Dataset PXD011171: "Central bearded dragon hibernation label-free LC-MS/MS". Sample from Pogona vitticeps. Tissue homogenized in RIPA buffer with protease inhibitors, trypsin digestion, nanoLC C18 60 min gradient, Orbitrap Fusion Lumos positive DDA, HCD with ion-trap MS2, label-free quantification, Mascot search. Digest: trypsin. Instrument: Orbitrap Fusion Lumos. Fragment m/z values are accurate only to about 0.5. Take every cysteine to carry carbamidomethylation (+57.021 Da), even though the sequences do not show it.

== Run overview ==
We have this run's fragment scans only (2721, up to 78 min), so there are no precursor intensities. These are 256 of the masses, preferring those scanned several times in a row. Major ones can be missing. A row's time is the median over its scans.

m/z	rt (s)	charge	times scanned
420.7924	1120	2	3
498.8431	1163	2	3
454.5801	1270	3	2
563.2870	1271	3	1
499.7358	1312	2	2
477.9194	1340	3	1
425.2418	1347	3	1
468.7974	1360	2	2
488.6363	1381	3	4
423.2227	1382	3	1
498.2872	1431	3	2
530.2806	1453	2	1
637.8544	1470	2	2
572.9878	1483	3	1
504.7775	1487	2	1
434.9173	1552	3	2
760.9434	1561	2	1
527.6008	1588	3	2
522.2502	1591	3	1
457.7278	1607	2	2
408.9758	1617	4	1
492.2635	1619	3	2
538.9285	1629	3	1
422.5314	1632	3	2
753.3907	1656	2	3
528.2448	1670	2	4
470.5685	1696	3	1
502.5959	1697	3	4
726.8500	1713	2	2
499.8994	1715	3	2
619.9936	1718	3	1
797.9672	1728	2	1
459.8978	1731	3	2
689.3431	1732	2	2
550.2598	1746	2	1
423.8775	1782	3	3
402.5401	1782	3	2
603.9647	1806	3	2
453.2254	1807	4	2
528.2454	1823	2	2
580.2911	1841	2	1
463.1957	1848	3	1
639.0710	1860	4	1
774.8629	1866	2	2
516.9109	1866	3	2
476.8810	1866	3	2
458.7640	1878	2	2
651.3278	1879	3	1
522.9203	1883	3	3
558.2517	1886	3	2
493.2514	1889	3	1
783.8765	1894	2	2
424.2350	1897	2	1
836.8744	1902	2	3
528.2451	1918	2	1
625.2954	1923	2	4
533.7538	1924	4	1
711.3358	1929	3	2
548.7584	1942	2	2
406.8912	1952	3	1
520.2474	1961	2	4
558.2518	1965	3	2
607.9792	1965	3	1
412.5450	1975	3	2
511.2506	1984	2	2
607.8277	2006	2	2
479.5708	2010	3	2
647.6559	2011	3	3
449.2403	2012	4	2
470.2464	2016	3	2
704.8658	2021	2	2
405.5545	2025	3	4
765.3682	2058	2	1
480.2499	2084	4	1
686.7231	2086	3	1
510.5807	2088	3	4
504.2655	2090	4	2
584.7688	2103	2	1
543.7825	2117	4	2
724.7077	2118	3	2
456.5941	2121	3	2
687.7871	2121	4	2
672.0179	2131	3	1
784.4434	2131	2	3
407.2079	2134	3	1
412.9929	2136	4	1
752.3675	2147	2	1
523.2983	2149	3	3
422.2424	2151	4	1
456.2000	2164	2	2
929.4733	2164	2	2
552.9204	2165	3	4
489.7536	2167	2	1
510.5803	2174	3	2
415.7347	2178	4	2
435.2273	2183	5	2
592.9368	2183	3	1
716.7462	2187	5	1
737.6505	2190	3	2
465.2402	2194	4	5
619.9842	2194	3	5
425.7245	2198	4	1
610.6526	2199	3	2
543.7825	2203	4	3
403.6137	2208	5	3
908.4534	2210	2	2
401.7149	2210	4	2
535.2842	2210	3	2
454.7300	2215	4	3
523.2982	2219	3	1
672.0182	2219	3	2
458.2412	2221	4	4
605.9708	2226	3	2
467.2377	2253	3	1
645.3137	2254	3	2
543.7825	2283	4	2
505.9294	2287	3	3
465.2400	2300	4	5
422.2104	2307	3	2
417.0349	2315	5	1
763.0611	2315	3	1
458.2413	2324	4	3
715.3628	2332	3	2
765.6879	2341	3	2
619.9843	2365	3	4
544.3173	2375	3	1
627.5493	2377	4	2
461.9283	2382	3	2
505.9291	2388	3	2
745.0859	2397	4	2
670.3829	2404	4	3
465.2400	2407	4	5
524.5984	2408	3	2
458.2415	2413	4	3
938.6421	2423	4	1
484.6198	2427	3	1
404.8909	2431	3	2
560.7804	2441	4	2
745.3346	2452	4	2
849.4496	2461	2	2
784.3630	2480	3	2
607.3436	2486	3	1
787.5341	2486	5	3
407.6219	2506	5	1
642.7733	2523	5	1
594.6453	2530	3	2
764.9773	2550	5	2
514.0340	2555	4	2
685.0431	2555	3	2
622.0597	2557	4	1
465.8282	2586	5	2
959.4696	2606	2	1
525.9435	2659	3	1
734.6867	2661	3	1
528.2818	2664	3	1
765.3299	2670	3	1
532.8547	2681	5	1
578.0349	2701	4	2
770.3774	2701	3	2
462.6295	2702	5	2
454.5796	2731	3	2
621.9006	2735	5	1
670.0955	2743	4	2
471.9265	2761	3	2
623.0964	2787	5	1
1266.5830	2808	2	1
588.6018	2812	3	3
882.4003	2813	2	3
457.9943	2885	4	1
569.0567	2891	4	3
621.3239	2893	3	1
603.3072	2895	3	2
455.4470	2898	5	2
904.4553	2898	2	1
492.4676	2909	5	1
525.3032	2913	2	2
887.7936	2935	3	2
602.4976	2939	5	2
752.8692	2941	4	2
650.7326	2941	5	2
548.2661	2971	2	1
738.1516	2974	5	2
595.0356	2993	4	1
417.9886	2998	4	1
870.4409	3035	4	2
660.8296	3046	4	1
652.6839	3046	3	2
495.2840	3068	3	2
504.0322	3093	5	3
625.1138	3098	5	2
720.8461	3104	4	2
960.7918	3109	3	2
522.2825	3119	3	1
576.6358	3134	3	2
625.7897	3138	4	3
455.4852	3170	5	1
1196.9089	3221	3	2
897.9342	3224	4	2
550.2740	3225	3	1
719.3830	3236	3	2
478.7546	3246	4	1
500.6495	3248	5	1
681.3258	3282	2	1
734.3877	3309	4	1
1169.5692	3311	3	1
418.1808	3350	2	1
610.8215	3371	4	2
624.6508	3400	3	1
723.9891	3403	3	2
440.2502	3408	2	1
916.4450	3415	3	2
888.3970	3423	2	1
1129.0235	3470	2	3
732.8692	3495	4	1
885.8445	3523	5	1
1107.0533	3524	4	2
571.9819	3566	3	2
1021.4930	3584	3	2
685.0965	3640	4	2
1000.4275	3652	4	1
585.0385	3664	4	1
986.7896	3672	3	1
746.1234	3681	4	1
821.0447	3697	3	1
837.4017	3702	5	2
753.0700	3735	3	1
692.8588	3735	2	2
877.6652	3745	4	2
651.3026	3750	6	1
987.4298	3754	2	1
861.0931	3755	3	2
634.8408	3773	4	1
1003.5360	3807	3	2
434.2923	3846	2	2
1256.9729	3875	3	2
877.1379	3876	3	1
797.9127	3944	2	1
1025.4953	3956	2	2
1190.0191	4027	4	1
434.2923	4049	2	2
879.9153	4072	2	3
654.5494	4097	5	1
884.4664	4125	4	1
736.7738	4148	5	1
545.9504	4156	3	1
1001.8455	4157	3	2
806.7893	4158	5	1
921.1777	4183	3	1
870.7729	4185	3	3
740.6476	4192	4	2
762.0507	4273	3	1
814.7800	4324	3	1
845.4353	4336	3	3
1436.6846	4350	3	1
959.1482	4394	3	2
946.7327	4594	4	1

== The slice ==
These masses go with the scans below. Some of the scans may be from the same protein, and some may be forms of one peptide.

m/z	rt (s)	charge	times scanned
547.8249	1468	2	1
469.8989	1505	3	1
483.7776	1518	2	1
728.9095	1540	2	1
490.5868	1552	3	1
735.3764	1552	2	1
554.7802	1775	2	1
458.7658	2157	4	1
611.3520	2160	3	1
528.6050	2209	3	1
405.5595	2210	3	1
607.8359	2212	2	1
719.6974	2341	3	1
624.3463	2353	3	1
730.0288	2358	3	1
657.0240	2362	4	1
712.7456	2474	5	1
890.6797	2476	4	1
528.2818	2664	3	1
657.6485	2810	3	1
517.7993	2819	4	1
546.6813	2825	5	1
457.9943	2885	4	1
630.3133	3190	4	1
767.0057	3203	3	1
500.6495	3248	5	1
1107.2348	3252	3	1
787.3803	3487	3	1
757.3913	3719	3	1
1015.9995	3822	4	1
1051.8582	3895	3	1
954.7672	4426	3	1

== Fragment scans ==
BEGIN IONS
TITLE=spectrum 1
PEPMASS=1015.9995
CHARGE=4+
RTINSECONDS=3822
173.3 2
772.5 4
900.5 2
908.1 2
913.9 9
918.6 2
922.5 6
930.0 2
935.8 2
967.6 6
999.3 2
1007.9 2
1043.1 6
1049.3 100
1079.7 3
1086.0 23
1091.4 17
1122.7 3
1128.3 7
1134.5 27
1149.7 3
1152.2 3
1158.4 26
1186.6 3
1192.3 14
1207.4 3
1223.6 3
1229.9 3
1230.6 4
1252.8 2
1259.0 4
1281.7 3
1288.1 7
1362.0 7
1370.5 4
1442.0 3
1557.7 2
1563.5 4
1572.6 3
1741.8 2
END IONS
Candidate sequences:
1. SLSSNTAEQPFCPLVDNWRPLQPLNNRMVRTQYE: highly likely
Annotated peaks: 913.9 is y22^3, 930.0 is y15^2, 1091.4 is y26^3, 1122.7 is b29^3, 1134.5 is y27^3 or a11, 1158.4 is y18^2, 1229.9 is y30^3, 1370.5 is y22^2, 1572.6 is y25^2

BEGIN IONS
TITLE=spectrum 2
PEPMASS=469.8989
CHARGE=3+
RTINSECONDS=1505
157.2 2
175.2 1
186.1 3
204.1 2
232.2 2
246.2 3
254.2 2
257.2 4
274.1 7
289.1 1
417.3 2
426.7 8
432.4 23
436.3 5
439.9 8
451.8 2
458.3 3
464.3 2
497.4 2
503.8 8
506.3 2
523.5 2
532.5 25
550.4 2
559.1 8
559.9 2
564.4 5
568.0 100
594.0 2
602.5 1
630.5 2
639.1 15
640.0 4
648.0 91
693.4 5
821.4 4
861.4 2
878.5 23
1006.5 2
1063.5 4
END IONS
Candidate sequences:
1. LCAGKGQEKCTR: almost certain
Annotated peaks: 246.2 is a2, 274.1 is b2, 432.4 is y11^3, 436.3 is y3, 439.9 is y7^2, 464.3 is precursor-H2O^3, 503.8 is y8^2, 532.5 is y9^2, 564.4 is y4, 568.0 is y10^2, 639.1 is y11-H2O^2, 648.0 is y11^2, 693.4 is y5, 821.4 is y6, 861.4 is y7-NH3, 878.5 is y7, 1006.5 is y8, 1063.5 is y9

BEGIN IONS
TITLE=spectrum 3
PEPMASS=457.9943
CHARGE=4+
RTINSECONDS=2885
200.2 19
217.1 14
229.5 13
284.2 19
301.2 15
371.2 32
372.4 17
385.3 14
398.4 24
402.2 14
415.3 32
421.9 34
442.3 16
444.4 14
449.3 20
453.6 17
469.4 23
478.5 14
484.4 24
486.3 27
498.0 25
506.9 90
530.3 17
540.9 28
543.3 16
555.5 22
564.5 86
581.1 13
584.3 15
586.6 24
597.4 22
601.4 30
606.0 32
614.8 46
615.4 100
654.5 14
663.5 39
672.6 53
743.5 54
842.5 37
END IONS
Candidate sequences:
1. AKTNADTDGLVKMLSHK: almost certain
Annotated peaks: 200.2 is b2, 284.2 is y2, 301.2 is b3 or b6^2, 371.2 is y3, 398.4 is b4-NH3, 415.3 is b4, 421.9 is y7^2, 453.6 is precursor-H2O^4, 469.4 is y8-H2O^2 or b5-NH3, 478.5 is y8^2, 484.4 is y4, 486.3 is b5, 498.0 is y9-H2O^2, 506.9 is y9^2, 555.5 is y10-H2O^2, 564.5 is y10^2, 584.3 is b6-NH3, 597.4 is y5-H2O, 601.4 is b6, 614.8 is y11^2, 615.4 is y5, 672.6 is y12^2, 743.5 is y6, 842.5 is y7

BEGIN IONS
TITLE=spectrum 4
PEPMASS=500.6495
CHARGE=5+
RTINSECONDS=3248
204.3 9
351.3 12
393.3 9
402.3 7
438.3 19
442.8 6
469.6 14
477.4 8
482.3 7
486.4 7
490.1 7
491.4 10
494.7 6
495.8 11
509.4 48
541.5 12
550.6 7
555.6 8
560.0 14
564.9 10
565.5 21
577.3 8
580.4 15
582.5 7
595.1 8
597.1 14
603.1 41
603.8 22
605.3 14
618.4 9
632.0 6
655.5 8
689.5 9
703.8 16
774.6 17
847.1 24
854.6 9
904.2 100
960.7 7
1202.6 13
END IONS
Candidate sequences:
1. VCHAHPTVSEAFREANLAASFGK: almost certain
Annotated peaks: 204.3 is y2, 351.3 is y3, 402.3 is b7^2, 438.3 is y4, 442.8 is b8-H2O^2, 491.4 is y5-H2O, 509.4 is y5, 541.5 is b14^3, 560.0 is b10^2, 577.3 is a5, 580.4 is y6, 582.5 is y11^2, 603.1 is b16^3, 605.3 is b5, 847.1 is b15^2, 904.2 is b16^2, 960.7 is b17^2

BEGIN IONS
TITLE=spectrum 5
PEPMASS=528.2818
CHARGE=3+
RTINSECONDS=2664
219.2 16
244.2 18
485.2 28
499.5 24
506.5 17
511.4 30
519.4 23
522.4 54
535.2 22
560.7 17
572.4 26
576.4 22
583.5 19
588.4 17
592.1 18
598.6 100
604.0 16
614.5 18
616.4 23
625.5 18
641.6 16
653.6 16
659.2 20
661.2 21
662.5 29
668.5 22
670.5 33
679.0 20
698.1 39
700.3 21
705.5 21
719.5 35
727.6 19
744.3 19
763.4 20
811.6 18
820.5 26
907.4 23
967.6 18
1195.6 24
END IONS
Candidate sequences:
1. STAKPMFTFKEAPK: almost certain
Annotated peaks: 244.2 is y2, 485.2 is b5, 499.5 is y13^3, 506.5 is b9^2, 522.4 is precursor-H2O^3, 572.4 is y5, 588.4 is a6, 598.6 is y10^2, 616.4 is b6, 653.6 is y11-H2O^2, 662.5 is y11^2, 670.5 is b12^2, 698.1 is y12^2, 719.5 is y6, 763.4 is b7, 820.5 is y7, 967.6 is y8, 1195.6 is y10

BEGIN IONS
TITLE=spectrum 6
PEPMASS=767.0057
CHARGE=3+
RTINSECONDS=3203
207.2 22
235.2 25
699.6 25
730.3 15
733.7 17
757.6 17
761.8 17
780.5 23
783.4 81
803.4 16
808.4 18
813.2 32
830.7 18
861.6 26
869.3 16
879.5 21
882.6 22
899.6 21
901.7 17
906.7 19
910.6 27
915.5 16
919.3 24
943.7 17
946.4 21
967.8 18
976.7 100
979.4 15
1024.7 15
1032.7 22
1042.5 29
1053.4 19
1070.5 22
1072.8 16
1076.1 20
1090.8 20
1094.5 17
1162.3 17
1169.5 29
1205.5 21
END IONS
Candidate sequences:
1. SFIPDQKDYYCVPCYESK: highly likely
Annotated peaks: 207.2 is a2, 235.2 is b2, 783.4 is y6, 861.6 is y13-H2O^2, 976.7 is y15^2, 1042.5 is y8, 1094.5 is b9, 1205.5 is y9

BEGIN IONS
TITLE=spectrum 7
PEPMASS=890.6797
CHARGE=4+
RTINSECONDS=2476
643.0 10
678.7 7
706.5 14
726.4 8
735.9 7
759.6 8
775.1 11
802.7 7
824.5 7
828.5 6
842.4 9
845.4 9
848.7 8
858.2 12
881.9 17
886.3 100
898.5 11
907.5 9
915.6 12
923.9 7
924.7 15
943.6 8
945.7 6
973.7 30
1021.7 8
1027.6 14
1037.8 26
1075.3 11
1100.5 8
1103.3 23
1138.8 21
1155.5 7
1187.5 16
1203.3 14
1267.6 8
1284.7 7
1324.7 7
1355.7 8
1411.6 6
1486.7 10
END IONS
Candidate sequences:
1. QRVDQVTAEQEAMKVQAVHSHSEEHQEATTR: almost certain
Annotated peaks: 643.0 is b11^2, 706.5 is y12^2, 726.4 is b6, 759.6 is y20^3, 775.1 is y13^2, 802.7 is y21^3, 842.4 is y7, 845.4 is y22^3, 886.3 is precursor-H2O^4, 898.5 is b8, 923.9 is y16^2, 973.7 is y17^2, 1027.6 is b9, 1037.8 is y18^2, 1075.3 is b19^2, 1100.5 is y9, 1103.3 is y19^2, 1155.5 is b10, 1187.5 is y10, 1203.3 is y21^2, 1267.6 is b11-NH3 or y22^2, 1284.7 is b11, 1324.7 is y11, 1355.7 is b12, 1411.6 is y12, 1486.7 is b13

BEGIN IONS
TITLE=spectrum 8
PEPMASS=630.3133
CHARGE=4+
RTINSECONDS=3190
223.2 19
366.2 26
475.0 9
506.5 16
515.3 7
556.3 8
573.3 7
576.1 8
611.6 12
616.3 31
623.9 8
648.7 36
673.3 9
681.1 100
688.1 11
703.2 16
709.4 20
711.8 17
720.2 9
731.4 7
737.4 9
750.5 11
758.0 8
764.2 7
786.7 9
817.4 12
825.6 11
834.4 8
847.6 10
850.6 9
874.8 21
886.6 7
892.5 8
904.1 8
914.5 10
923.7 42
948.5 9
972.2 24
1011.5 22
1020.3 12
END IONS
Candidate sequences:
1. SYDIPPPPMDEKHPYYQIISK: highly likely
Annotated peaks: 223.2 is a2, 366.2 is b3, 506.5 is y8^2, 576.1 is b5, 616.3 is y15^3, 648.7 is y16^3, 673.3 is b6, 681.1 is y17^3, 874.8 is y14^2, 914.5 is y7, 923.7 is y15^2, 972.2 is y16^2, 1011.5 is y8

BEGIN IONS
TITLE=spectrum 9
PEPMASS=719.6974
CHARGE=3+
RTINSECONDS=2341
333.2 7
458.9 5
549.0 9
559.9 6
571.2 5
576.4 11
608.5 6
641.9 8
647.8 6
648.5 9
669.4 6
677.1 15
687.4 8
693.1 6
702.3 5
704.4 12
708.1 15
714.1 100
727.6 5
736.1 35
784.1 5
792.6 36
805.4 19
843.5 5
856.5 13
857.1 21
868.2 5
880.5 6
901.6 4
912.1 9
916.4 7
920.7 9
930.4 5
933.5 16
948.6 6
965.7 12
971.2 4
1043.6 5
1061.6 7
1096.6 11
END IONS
Candidate sequences:
1. ESTQKISSSLYQTKQDASR: almost certain
Annotated peaks: 333.2 is y3, 549.0 is y9^2, 576.4 is y5, 669.4 is b6-H2O, 677.1 is b12^2 or y18^3, 687.4 is b6, 704.4 is y6, 714.1 is precursor-H2O^3, 736.1 is y13^2, 792.6 is y14^2, 805.4 is y7, 843.5 is b8-H2O, 856.5 is y15^2, 916.4 is y8-NH3, 920.7 is y16^2, 930.4 is b9-H2O, 933.5 is y8, 971.2 is y17^2, 1043.6 is b10-H2O, 1061.6 is b10, 1096.6 is y9

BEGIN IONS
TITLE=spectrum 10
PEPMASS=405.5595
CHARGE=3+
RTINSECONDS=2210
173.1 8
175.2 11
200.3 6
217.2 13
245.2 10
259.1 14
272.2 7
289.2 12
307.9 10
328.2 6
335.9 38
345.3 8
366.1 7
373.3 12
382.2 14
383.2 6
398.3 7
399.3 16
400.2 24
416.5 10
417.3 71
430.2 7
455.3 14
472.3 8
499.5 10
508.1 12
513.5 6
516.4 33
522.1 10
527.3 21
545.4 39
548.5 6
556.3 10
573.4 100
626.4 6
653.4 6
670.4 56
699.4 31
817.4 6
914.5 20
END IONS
Candidate sequences:
1. TAKPFPGVQNR: almost certain
Annotated peaks: 173.1 is b2, 175.2 is y1, 272.2 is y2-NH3, 289.2 is y2, 335.9 is y6^2, 398.3 is b4, 399.3 is y3-H2O, 417.3 is y3, 516.4 is y4, 522.1 is y9^2, 527.3 is b5-H2O, 545.4 is b5, 548.5 is y10-H2O^2, 556.3 is y5-NH3, 573.4 is y5, 653.4 is y6-NH3, 670.4 is y6, 699.4 is b7, 817.4 is y7, 914.5 is y8

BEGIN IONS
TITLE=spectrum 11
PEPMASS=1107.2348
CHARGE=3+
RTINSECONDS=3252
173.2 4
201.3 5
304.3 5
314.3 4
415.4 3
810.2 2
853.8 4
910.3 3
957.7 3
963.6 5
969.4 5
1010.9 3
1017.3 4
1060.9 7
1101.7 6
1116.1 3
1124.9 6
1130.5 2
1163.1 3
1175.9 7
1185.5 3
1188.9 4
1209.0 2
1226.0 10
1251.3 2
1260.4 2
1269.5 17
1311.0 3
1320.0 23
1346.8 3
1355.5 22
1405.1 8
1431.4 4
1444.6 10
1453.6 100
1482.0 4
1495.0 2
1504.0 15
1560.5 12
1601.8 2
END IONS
Candidate sequences:
1. TVLTPVATSTTQSTLLSPTESTEQIASRDER: almost certain
Annotated peaks: 173.2 is a2, 201.3 is b2, 304.3 is y2, 314.3 is b3, 415.4 is b4, 810.2 is y14^2, 853.8 is y15^2, 910.3 is y16^2, 969.4 is y27^3, 1017.3 is y18^2, 1060.9 is y19^2, 1124.9 is y20^2, 1226.0 is y22^2, 1260.4 is y23-H2O^2, 1269.5 is y23^2, 1311.0 is y24-H2O^2, 1320.0 is y24^2, 1355.5 is y25^2, 1405.1 is y26^2, 1444.6 is y27-H2O^2, 1453.6 is y27^2, 1495.0 is y28-H2O^2, 1504.0 is y28^2, 1560.5 is y29^2

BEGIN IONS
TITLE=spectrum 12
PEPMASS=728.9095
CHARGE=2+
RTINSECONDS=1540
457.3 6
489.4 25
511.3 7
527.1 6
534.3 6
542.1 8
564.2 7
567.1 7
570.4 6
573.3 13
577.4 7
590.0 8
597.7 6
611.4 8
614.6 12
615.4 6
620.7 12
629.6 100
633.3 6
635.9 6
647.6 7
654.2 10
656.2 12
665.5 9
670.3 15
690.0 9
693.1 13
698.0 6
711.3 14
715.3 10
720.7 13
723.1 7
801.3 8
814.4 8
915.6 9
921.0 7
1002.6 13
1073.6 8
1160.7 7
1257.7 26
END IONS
Candidate sequences:
1. AKPSASTSAAKPAAAK: almost certain
Annotated peaks: 457.3 is y5, 542.1 is b6, 629.6 is y14^2, 656.2 is y7, 720.7 is precursor-NH3^2, 801.3 is b9, 814.4 is y9, 915.6 is y10, 1002.6 is y11, 1073.6 is y12, 1160.7 is y13, 1257.7 is y14

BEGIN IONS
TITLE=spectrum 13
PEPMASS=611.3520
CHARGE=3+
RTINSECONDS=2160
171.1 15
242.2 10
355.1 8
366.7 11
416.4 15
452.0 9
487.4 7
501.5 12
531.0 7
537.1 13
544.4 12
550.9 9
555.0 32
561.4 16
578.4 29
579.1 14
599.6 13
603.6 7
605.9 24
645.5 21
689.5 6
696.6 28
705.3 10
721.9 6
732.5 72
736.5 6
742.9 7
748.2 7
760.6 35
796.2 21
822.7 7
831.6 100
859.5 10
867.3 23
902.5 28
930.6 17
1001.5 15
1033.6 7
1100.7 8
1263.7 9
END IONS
Candidate sequences:
1. LYPLISRSAADVRVSGK: highly likely
Annotated peaks: 416.4 is y8^2, 452.0 is y9^2, 487.4 is b4, 501.5 is b9^2, 537.1 is b10^2, 645.5 is y6, 721.9 is b13^2, 760.6 is y7, 831.6 is y8, 902.5 is y9, 930.6 is b8, 1001.5 is b9

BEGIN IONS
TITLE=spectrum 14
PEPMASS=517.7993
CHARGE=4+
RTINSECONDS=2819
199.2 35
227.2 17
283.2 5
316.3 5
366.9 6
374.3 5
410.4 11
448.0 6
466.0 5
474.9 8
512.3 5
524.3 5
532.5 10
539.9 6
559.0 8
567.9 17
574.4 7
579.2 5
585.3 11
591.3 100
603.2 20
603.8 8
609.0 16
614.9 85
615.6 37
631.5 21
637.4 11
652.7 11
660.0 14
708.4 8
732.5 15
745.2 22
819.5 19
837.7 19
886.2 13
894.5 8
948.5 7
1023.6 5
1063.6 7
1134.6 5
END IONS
Candidate sequences: unassigned

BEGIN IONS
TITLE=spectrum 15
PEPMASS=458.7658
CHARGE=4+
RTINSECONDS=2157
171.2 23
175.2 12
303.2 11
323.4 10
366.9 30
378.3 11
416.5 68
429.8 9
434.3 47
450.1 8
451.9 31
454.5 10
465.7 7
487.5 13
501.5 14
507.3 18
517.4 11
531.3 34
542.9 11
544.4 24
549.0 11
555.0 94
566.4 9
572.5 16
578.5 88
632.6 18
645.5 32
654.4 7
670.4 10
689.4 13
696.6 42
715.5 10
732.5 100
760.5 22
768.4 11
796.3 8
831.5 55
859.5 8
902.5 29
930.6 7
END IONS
Same neutral mass as scan 13, at another charge and at about the same time. The peaks in common include scan 13's b8, b9^2, y6, y7, y8, y8^2, y9 and y9^2.
Candidate sequences:
1. LYPLISRSAADVRVSGK: highly likely
Annotated peaks: 323.4 is y6^2, 416.5 is y8^2, 451.9 is y9^2, 454.5 is precursor-H2O^4, 465.7 is b8^2, 501.5 is b9^2, 645.5 is y6, 760.5 is y7, 831.5 is y8, 902.5 is y9, 930.6 is b8

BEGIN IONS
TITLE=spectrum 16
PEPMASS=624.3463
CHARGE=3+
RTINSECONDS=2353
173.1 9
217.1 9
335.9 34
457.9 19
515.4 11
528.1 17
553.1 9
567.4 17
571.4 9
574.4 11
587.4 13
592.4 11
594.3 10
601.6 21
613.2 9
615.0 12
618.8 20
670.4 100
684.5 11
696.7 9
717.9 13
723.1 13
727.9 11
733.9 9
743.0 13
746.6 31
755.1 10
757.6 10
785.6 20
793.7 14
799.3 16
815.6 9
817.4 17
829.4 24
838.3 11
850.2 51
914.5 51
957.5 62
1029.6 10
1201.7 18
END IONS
Against scan 10, this peptide measures about 656.36 Da heavier. Recurring here: scan 10's b2, y6, y6^2, y7 and y8. Shifted by that mass, divided by the ion's charge: scan 10's b5 to 1201.7 (b11 here), y9^2 to 850.2 (y15^2 here).
Candidate sequences:
1. TATLNRTAKPFPGVQNR: almost certain
Annotated peaks: 173.1 is b2, 335.9 is y6^2, 457.9 is y8^2 or y12^3, 528.1 is b10^2, 567.4 is y15^3, 592.4 is b11-H2O^2, 601.6 is b11^2, 670.4 is y6, 727.9 is b14^2, 733.9 is y13-H2O^2, 743.0 is y13^2, 817.4 is y7, 829.4 is b8, 850.2 is y15^2, 914.5 is y8, 957.5 is b9, 1201.7 is b11

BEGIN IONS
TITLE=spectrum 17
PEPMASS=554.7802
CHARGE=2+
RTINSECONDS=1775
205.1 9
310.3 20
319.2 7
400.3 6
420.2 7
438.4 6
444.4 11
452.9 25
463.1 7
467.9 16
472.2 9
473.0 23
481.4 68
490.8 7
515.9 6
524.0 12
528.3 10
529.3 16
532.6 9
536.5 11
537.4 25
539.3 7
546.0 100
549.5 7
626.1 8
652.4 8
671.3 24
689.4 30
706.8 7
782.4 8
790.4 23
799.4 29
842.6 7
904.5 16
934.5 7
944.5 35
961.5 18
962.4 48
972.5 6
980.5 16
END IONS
Candidate sequences: unknown

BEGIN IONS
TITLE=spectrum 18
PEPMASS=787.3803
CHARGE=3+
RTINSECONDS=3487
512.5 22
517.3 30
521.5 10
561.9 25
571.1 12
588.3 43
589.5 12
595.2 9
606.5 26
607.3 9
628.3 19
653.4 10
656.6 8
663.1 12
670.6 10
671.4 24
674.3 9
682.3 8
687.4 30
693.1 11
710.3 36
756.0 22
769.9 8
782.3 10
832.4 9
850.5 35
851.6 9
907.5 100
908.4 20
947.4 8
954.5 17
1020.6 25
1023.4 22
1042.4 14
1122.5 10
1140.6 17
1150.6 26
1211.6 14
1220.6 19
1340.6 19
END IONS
Candidate sequences:
1. SHNQGGEPFSVAELGYVAGTSPR: almost certain
Annotated peaks: 517.3 is y5, 521.5 is b10^2, 561.9 is b11-H2O^2, 571.1 is b11^2, 588.3 is y6, 589.5 is y6+i, 606.5 is b12^2, 682.3 is a7, 687.4 is y7, 710.3 is b7, 756.0 is b15^2, 832.4 is y8-H2O, 850.5 is y8, 851.6 is y8+i, 907.5 is y9, 908.4 is y9+i, 947.4 is y19^2, 954.5 is b9, 1020.6 is y10, 1023.4 is b10-H2O, 1140.6 is b11, 1211.6 is b12, 1220.6 is y12, 1340.6 is b13

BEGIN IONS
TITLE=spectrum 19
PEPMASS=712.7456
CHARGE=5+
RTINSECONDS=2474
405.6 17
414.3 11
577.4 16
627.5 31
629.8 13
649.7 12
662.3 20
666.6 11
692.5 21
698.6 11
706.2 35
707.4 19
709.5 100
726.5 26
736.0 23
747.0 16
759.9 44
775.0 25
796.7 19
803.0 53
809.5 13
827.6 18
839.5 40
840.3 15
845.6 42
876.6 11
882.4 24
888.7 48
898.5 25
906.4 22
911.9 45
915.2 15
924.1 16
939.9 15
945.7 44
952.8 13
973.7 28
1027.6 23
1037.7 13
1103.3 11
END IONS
The same neutral mass as scan 7, in a different charge state and at about the same time. Shared peaks include scan 7's b6, b8, b9, y13^2, y16^2, y17^2, y18^2 and y19^2.
Candidate sequences:
1. QRVDQVTAEQEAMKVQAVHSHSEEHQEATTR: highly likely
Annotated peaks: 414.3 is b7^2, 577.4 is y5, 627.5 is b5, 649.7 is y17^3, 709.5 is precursor-H2O^5, 726.5 is b6, 775.0 is y13^2, 809.5 is b7-H2O, 827.6 is b7, 898.5 is b8, 911.9 is y24^3, 924.1 is y16^2, 945.7 is y25^3, 952.8 is b25^3, 973.7 is y17^2, 1027.6 is b9, 1037.7 is y18^2, 1103.3 is y19^2

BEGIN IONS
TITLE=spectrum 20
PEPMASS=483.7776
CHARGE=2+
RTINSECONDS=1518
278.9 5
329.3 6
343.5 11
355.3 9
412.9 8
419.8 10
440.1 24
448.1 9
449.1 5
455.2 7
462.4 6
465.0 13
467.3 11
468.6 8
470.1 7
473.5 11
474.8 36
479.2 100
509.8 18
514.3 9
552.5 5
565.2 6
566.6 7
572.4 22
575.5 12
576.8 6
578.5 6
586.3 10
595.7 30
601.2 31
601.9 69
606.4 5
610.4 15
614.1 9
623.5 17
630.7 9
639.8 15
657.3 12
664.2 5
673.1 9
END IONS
Candidate sequences:
1. AADVHAVRK: almost certain
Annotated peaks: 355.3 is y6^2, 412.9 is y7^2, 473.5 is y4, 474.8 is precursor-H2O^2, 565.2 is b6, 610.4 is y5, 664.2 is b7

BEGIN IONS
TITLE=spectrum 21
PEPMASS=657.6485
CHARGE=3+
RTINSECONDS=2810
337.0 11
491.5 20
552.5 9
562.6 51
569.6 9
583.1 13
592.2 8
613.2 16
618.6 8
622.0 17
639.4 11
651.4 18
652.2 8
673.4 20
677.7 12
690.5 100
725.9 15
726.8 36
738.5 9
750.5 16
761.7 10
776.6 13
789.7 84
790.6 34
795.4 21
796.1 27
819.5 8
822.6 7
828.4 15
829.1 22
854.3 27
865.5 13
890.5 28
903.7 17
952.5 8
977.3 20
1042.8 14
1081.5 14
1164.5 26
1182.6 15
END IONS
Candidate sequences:
1. MEKYVVDSETVQANMAR: almost certain
Annotated peaks: 491.5 is y4, 562.6 is y5, 583.1 is b10-H2O^2, 592.2 is b10^2, 651.4 is b5, 652.2 is b5+i, 673.4 is y6-NH3, 690.5 is y6, 750.5 is b6, 789.7 is y7, 790.6 is y7+i, 865.5 is b7, 890.5 is y8, 952.5 is b8, 1081.5 is b9, 1164.5 is b10-H2O, 1182.6 is b10

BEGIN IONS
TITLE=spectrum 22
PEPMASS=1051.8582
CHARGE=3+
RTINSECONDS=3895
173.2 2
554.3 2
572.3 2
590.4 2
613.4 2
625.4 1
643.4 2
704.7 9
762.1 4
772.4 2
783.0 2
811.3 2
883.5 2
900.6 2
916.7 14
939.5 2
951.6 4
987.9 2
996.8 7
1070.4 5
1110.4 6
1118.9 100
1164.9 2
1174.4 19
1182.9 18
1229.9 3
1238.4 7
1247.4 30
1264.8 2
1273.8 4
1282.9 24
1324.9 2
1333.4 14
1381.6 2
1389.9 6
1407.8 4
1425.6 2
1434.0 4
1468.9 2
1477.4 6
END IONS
Relative to scan 1, this peptide measures about 907.42 Da lighter. Moved by the same mass, divided by the ion's charge: that scan's y18^2 to 704.7 (y11^2 here), y22^2 to 916.7 (y15^2 here), y25^2 to 1118.9 (y18^2 here).
Candidate sequences:
1. SLSSNTAEQPFCPLVDNWRPLQPLNNR: almost certain
Annotated peaks: 554.3 is y9^2, 572.3 is b6-H2O, 590.4 is b6, 613.4 is y5, 704.7 is y11^2, 762.1 is y12^2, 772.4 is b8-H2O, 916.7 is y15^2, 951.6 is y8, 996.8 is y16^2, 1070.4 is y17^2, 1118.9 is y18^2, 1174.4 is y19-NH3^2, 1182.9 is y19^2, 1247.4 is y20^2, 1273.8 is y21-H2O^2, 1282.9 is y21^2, 1333.4 is y22^2, 1407.8 is y11, 1434.0 is y24^2, 1477.4 is y25^2

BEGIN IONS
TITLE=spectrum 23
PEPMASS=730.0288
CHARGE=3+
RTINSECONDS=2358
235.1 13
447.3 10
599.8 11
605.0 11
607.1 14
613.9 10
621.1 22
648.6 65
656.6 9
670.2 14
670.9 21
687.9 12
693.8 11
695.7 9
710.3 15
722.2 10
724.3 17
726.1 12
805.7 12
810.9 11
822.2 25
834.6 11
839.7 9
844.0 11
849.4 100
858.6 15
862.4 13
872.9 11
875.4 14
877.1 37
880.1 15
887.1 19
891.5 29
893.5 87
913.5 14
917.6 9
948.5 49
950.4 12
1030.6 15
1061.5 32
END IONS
Candidate sequences:
1. KYAGTKEDPHLVPSTEEMR: almost certain
Annotated peaks: 447.3 is b8^2 or b12^3, 599.8 is y10^2, 621.1 is b11^2, 648.6 is y11^2, 670.2 is b12^2, 724.3 is precursor-H2O^3, 834.6 is y14^2, 849.4 is y7, 875.4 is b8-H2O, 893.5 is b8, 913.5 is y16^2, 948.5 is y8, 1030.6 is y18^2, 1061.5 is y9

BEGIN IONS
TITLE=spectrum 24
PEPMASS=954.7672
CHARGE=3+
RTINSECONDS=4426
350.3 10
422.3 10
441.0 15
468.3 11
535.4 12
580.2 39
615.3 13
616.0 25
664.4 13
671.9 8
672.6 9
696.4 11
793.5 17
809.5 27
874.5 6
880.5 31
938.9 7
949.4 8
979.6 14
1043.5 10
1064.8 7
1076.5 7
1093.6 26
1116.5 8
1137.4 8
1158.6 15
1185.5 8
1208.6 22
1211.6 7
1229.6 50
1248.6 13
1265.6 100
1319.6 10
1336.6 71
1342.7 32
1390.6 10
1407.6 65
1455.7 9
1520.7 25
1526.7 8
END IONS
Candidate sequences:
1. SGHDAPMIAYDALLAAGDNWEELCSR: almost certain
Annotated peaks: 422.3 is y3, 441.0 is b9^2, 468.3 is b5, 535.4 is y4, 580.2 is b11^2, 615.3 is b12^2, 664.4 is y5, 671.9 is b13^2, 696.4 is b7, 793.5 is y6, 809.5 is b8, 880.5 is b9, 979.6 is y7, 1043.5 is b10, 1076.5 is y8-NH3, 1093.6 is y8, 1158.6 is b11, 1208.6 is y9, 1211.6 is b12-H2O, 1229.6 is b12, 1248.6 is y10-NH3, 1265.6 is y10, 1319.6 is y11-NH3, 1336.6 is y11, 1342.7 is b13, 1390.6 is y12-NH3, 1407.6 is y12, 1455.7 is b14, 1520.7 is y13, 1526.7 is b15

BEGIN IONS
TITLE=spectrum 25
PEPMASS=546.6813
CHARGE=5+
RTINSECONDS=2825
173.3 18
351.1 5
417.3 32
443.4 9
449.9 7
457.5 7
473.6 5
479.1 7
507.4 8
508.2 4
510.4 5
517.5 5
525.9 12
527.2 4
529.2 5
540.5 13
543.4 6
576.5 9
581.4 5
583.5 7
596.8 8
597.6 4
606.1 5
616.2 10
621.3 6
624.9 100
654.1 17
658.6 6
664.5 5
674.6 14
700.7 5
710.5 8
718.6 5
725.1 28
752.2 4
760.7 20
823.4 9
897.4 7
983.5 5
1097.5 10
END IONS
Candidate sequences:
1. SIQDHEICNLATVPTHGVVTRPER: almost certain
Annotated peaks: 173.3 is a2, 457.5 is y8^2, 507.4 is y14^3, 525.9 is y9^2, 540.5 is y4-NH3 or b9-H2O^2, 543.4 is precursor-H2O^5, 576.5 is y10^2, 581.4 is b5, 606.1 is b10^2, 624.9 is y11^2, 674.6 is y12^2, 710.5 is b6, 725.1 is y13^2, 760.7 is y14^2, 823.4 is b7, 983.5 is b8, 1097.5 is b9

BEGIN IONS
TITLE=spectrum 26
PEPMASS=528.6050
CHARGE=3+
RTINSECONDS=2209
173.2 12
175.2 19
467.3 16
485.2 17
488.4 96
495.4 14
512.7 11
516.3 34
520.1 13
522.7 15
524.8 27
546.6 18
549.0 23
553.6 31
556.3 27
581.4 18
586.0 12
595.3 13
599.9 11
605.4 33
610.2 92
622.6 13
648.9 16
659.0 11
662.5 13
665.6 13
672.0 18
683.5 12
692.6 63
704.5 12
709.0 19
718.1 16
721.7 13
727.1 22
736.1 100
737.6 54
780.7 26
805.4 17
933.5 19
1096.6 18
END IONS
Relative to scan 9, this peptide measures about 573.28 Da lighter. Shared peaks include that scan's y6, y7, y8, y9, y9^2 and y13^2. Shifted by that mass: scan 9's b10 to 488.4 (b5 here).
Candidate sequences:
1. ISSSLYQTKQDASR: almost certain
Annotated peaks: 173.2 is a2, 175.2 is y1, 467.3 is y8^2, 488.4 is b5, 522.7 is precursor-H2O^3, 549.0 is y9^2, 605.4 is y10^2, 648.9 is y11^2, 683.5 is y12-H2O^2, 692.6 is y12^2, 704.5 is y6, 736.1 is y13^2, 805.4 is y7, 933.5 is y8, 1096.6 is y9

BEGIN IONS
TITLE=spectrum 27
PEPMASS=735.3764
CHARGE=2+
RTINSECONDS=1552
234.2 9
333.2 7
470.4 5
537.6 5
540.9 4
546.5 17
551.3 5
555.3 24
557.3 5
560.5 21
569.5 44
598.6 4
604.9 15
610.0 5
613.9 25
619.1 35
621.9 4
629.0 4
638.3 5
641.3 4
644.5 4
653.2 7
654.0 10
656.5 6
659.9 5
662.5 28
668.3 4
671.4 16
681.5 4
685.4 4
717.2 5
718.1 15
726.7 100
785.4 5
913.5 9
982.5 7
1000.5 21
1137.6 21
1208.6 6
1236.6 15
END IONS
Candidate sequences:
1. QDASRVQQSHVSK: almost certain
Annotated peaks: 234.2 is y2, 333.2 is y3, 470.4 is y4, 557.3 is y5, 569.5 is b10^2 or y10-H2O^2, 604.9 is y11-H2O^2, 613.9 is y11^2, 619.1 is b11^2, 662.5 is b12^2 or y12-H2O^2, 668.3 is y6-NH3, 671.4 is y12^2, 685.4 is y6, 726.7 is precursor-H2O^2, 785.4 is b7, 913.5 is b8, 982.5 is b9-H2O, 1000.5 is b9, 1137.6 is b10, 1236.6 is b11

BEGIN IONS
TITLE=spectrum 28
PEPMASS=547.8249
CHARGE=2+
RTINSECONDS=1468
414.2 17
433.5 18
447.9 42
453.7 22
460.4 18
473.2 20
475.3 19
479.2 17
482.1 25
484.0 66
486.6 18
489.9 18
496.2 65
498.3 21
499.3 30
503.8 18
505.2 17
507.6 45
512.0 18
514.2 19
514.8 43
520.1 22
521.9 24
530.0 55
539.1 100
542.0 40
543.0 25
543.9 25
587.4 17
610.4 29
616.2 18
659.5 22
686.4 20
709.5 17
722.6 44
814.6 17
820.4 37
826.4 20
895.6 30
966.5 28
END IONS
Candidate sequences:
1. KAADVHAVRK: highly likely
Annotated peaks: 473.2 is y4, 484.0 is y9^2, 539.1 is precursor-H2O^2, 610.4 is y5, 709.5 is y6, 895.6 is y8, 966.5 is y9

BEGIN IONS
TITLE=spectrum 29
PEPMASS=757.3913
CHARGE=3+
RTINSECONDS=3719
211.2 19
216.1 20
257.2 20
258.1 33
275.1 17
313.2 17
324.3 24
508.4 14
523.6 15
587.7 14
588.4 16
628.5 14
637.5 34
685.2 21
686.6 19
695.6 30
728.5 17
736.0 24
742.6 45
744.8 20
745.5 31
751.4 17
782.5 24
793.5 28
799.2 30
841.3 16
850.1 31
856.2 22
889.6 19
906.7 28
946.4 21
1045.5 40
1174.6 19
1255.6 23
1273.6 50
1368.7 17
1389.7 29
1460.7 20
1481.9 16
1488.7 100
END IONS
Candidate sequences:
1. TNPMPSGRFDSAQVPLILAQQ: almost certain
Annotated peaks: 216.1 is b2, 257.2 is y2-H2O, 258.1 is y2-NH3, 275.1 is y2, 313.2 is b3, 685.2 is b7, 695.6 is b13^2, 736.0 is b14-H2O^2, 744.8 is b14^2, 751.4 is precursor-H2O^3, 782.5 is y7, 793.5 is b15^2 or y14^2, 841.3 is b8, 850.1 is b16^2, 906.7 is b17^2, 1389.7 is b13, 1488.7 is b14

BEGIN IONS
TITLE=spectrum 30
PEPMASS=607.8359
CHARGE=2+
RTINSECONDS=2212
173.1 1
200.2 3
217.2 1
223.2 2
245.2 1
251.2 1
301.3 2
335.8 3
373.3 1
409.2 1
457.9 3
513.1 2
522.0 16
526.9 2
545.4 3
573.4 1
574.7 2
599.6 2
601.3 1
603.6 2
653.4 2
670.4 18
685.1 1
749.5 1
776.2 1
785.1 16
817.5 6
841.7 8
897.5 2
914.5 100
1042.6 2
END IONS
Same neutral mass as scan 10, in a different charge state and at about the same time. Shared peaks include that scan's b2, b5, y6, y6^2, y7, y8 and y9^2.
Candidate sequences:
1. TAKPFPGVQNR: almost certain
Annotated peaks: 173.1 is b2, 301.3 is b3, 335.8 is y6^2, 457.9 is y8^2, 522.0 is y9^2, 545.4 is b5, 670.4 is y6, 817.5 is y7, 897.5 is y8-NH3, 914.5 is y8, 1042.6 is y9

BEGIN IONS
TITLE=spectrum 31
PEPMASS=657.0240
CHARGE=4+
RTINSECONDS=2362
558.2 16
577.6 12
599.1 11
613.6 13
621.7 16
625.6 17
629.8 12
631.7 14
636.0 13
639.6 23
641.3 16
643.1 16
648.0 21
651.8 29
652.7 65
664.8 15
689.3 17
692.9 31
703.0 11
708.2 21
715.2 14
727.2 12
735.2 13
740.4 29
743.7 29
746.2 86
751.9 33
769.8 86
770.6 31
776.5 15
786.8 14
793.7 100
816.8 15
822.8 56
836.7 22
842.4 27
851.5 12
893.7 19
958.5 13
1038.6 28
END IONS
Candidate sequences:
1. CSAACCEDGKASMQQVHQCIER: almost certain
Annotated peaks: 652.7 is precursor-H2O^4, 692.9 is y17^3, 746.2 is y18^3, 769.8 is y19^3 or b14-H2O^2, 793.7 is y20^3, 822.8 is y21^3, 836.7 is y14^2, 842.4 is y6, 958.5 is y16^2, 1038.6 is y17^2

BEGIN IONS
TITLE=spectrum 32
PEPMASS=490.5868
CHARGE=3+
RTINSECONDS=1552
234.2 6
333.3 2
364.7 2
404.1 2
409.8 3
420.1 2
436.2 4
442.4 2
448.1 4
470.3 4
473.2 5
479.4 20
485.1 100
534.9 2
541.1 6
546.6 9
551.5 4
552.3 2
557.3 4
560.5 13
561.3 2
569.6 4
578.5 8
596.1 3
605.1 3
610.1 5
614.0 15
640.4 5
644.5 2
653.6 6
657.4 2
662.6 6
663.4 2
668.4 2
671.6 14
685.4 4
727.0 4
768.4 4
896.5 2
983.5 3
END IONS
The same neutral mass as scan 27, in a different charge state and at about the same time. The peaks in common include that scan's y2, y3, y4, y5, y6, y11^2 and y12^2.
Candidate sequences:
1. QDASRVQQSHVSK: almost certain
Annotated peaks: 234.2 is y2, 333.3 is y3, 470.3 is y4, 485.1 is precursor-H2O^3, 557.3 is y5, 560.5 is b10-H2O^2, 578.5 is y10^2, 614.0 is y11^2, 657.4 is b6, 671.6 is y12^2, 685.4 is y6

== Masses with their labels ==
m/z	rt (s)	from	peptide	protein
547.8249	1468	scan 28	KAADVHAVRK	PKM
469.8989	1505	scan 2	LCAGKGQEKCTR	Serotransferrin (A0A6J0T3Z2)
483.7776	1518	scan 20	AADVHAVRK	PKM
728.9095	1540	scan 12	AKPSASTSAAKPAAAK	Microtubule-associated protein (A0ABM5GMG3)
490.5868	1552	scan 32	QDASRVQQSHVSK	SYNPO2
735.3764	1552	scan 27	QDASRVQQSHVSK	SYNPO2
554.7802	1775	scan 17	not assigned	-
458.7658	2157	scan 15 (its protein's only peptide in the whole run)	LYPLISRSAADVRVSGK	VPS9D1 (rests on one peptide)
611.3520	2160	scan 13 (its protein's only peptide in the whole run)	LYPLISRSAADVRVSGK	VPS9D1 (rests on one peptide)
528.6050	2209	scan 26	ISSSLYQTKQDASR	SYNPO2
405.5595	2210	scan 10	TAKPFPGVQNR	SYNPO2
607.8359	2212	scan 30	TAKPFPGVQNR	SYNPO2
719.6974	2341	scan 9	ESTQKISSSLYQTKQDASR	SYNPO2
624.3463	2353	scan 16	TATLNRTAKPFPGVQNR	SYNPO2
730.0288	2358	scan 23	KYAGTKEDPHLVPSTEEMR	COX5B
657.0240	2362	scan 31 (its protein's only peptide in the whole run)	CSAACCEDGKASMQQVHQCIER	FAM136A (rests on one peptide)
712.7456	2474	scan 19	QRVDQVTAEQEAMKVQAVHSHSEEHQEATTR	SYNPO2
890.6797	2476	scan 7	QRVDQVTAEQEAMKVQAVHSHSEEHQEATTR	SYNPO2
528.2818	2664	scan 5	STAKPMFTFKEAPK	SYNPO2
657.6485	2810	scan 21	MEKYVVDSETVQANMAR	SYNPO2
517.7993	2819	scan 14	not assigned	-
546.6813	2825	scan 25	SIQDHEICNLATVPTHGVVTRPER	Serotransferrin (A0A6J0T3Z2)
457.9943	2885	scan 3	AKTNADTDGLVKMLSHK	DLD
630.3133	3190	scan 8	SYDIPPPPMDEKHPYYQIISK	PGAM2
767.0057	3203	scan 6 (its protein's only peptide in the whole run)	SFIPDQKDYYCVPCYESK	FHL3 (rests on one peptide)
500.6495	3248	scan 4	VCHAHPTVSEAFREANLAASFGK	DLD
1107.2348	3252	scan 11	TVLTPVATSTTQSTLLSPTESTEQIASRDER	SYNPO2
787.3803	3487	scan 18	SHNQGGEPFSVAELGYVAGTSPR	Microtubule-associated protein (A0ABM5GMG3)
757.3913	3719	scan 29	TNPMPSGRFDSAQVPLILAQQ	SGCA
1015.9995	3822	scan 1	SLSSNTAEQPFCPLVDNWRPLQPLNNRMVRTQYE	Carbonic anhydrase (A0A6J0UZP5)
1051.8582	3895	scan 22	SLSSNTAEQPFCPLVDNWRPLQPLNNR	Carbonic anhydrase (A0A6J0UZP5)
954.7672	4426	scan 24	SGHDAPMIAYDALLAAGDNWEELCSR	ADP-ribosylhydrolase ARH1-like isoform X1 (A0A6J0TQX5)

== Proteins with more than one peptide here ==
- Scans 1 and 22: 2 peptides of Carbonic anhydrase (LOC110086874, A0A6J0UZP5). These scans cover residues 229-262 of its 262 residues.
- Scans 2 and 25: 2 peptides of Serotransferrin (TF, A0A6J0T3Z2). These scans cover residues 187-198 and 593-616 of its 702 residues.
- Scans 3 and 4: 2 peptides of Dihydrolipoyl dehydrogenase (DLD, A0A6J0SFW3). These scans cover residues 428-444 and 482-504 of its 508 residues.
- Scans 5, 7, 9, 10, 11, 16, 19, 21, 26, 27, 30 and 32: 9 peptides of Synaptopodin-2 isoform X1 (SYNPO2, A0A6J0SQE1). These scans cover residues 505-562, 598-614, 651-681, 699-712 and 891-907 of its 1282 residues.
- Scans 12 and 18: 2 peptides of Microtubule-associated protein (LOC110082539, A0ABM5GMG3). These scans cover residues 672-694 and 2058-2073 of its 2508 residues.
- Scans 20 and 28: 2 peptides of Pyruvate kinase (PKM, A0ABM5EXZ5). These scans cover residues 285-294 of its 569 residues.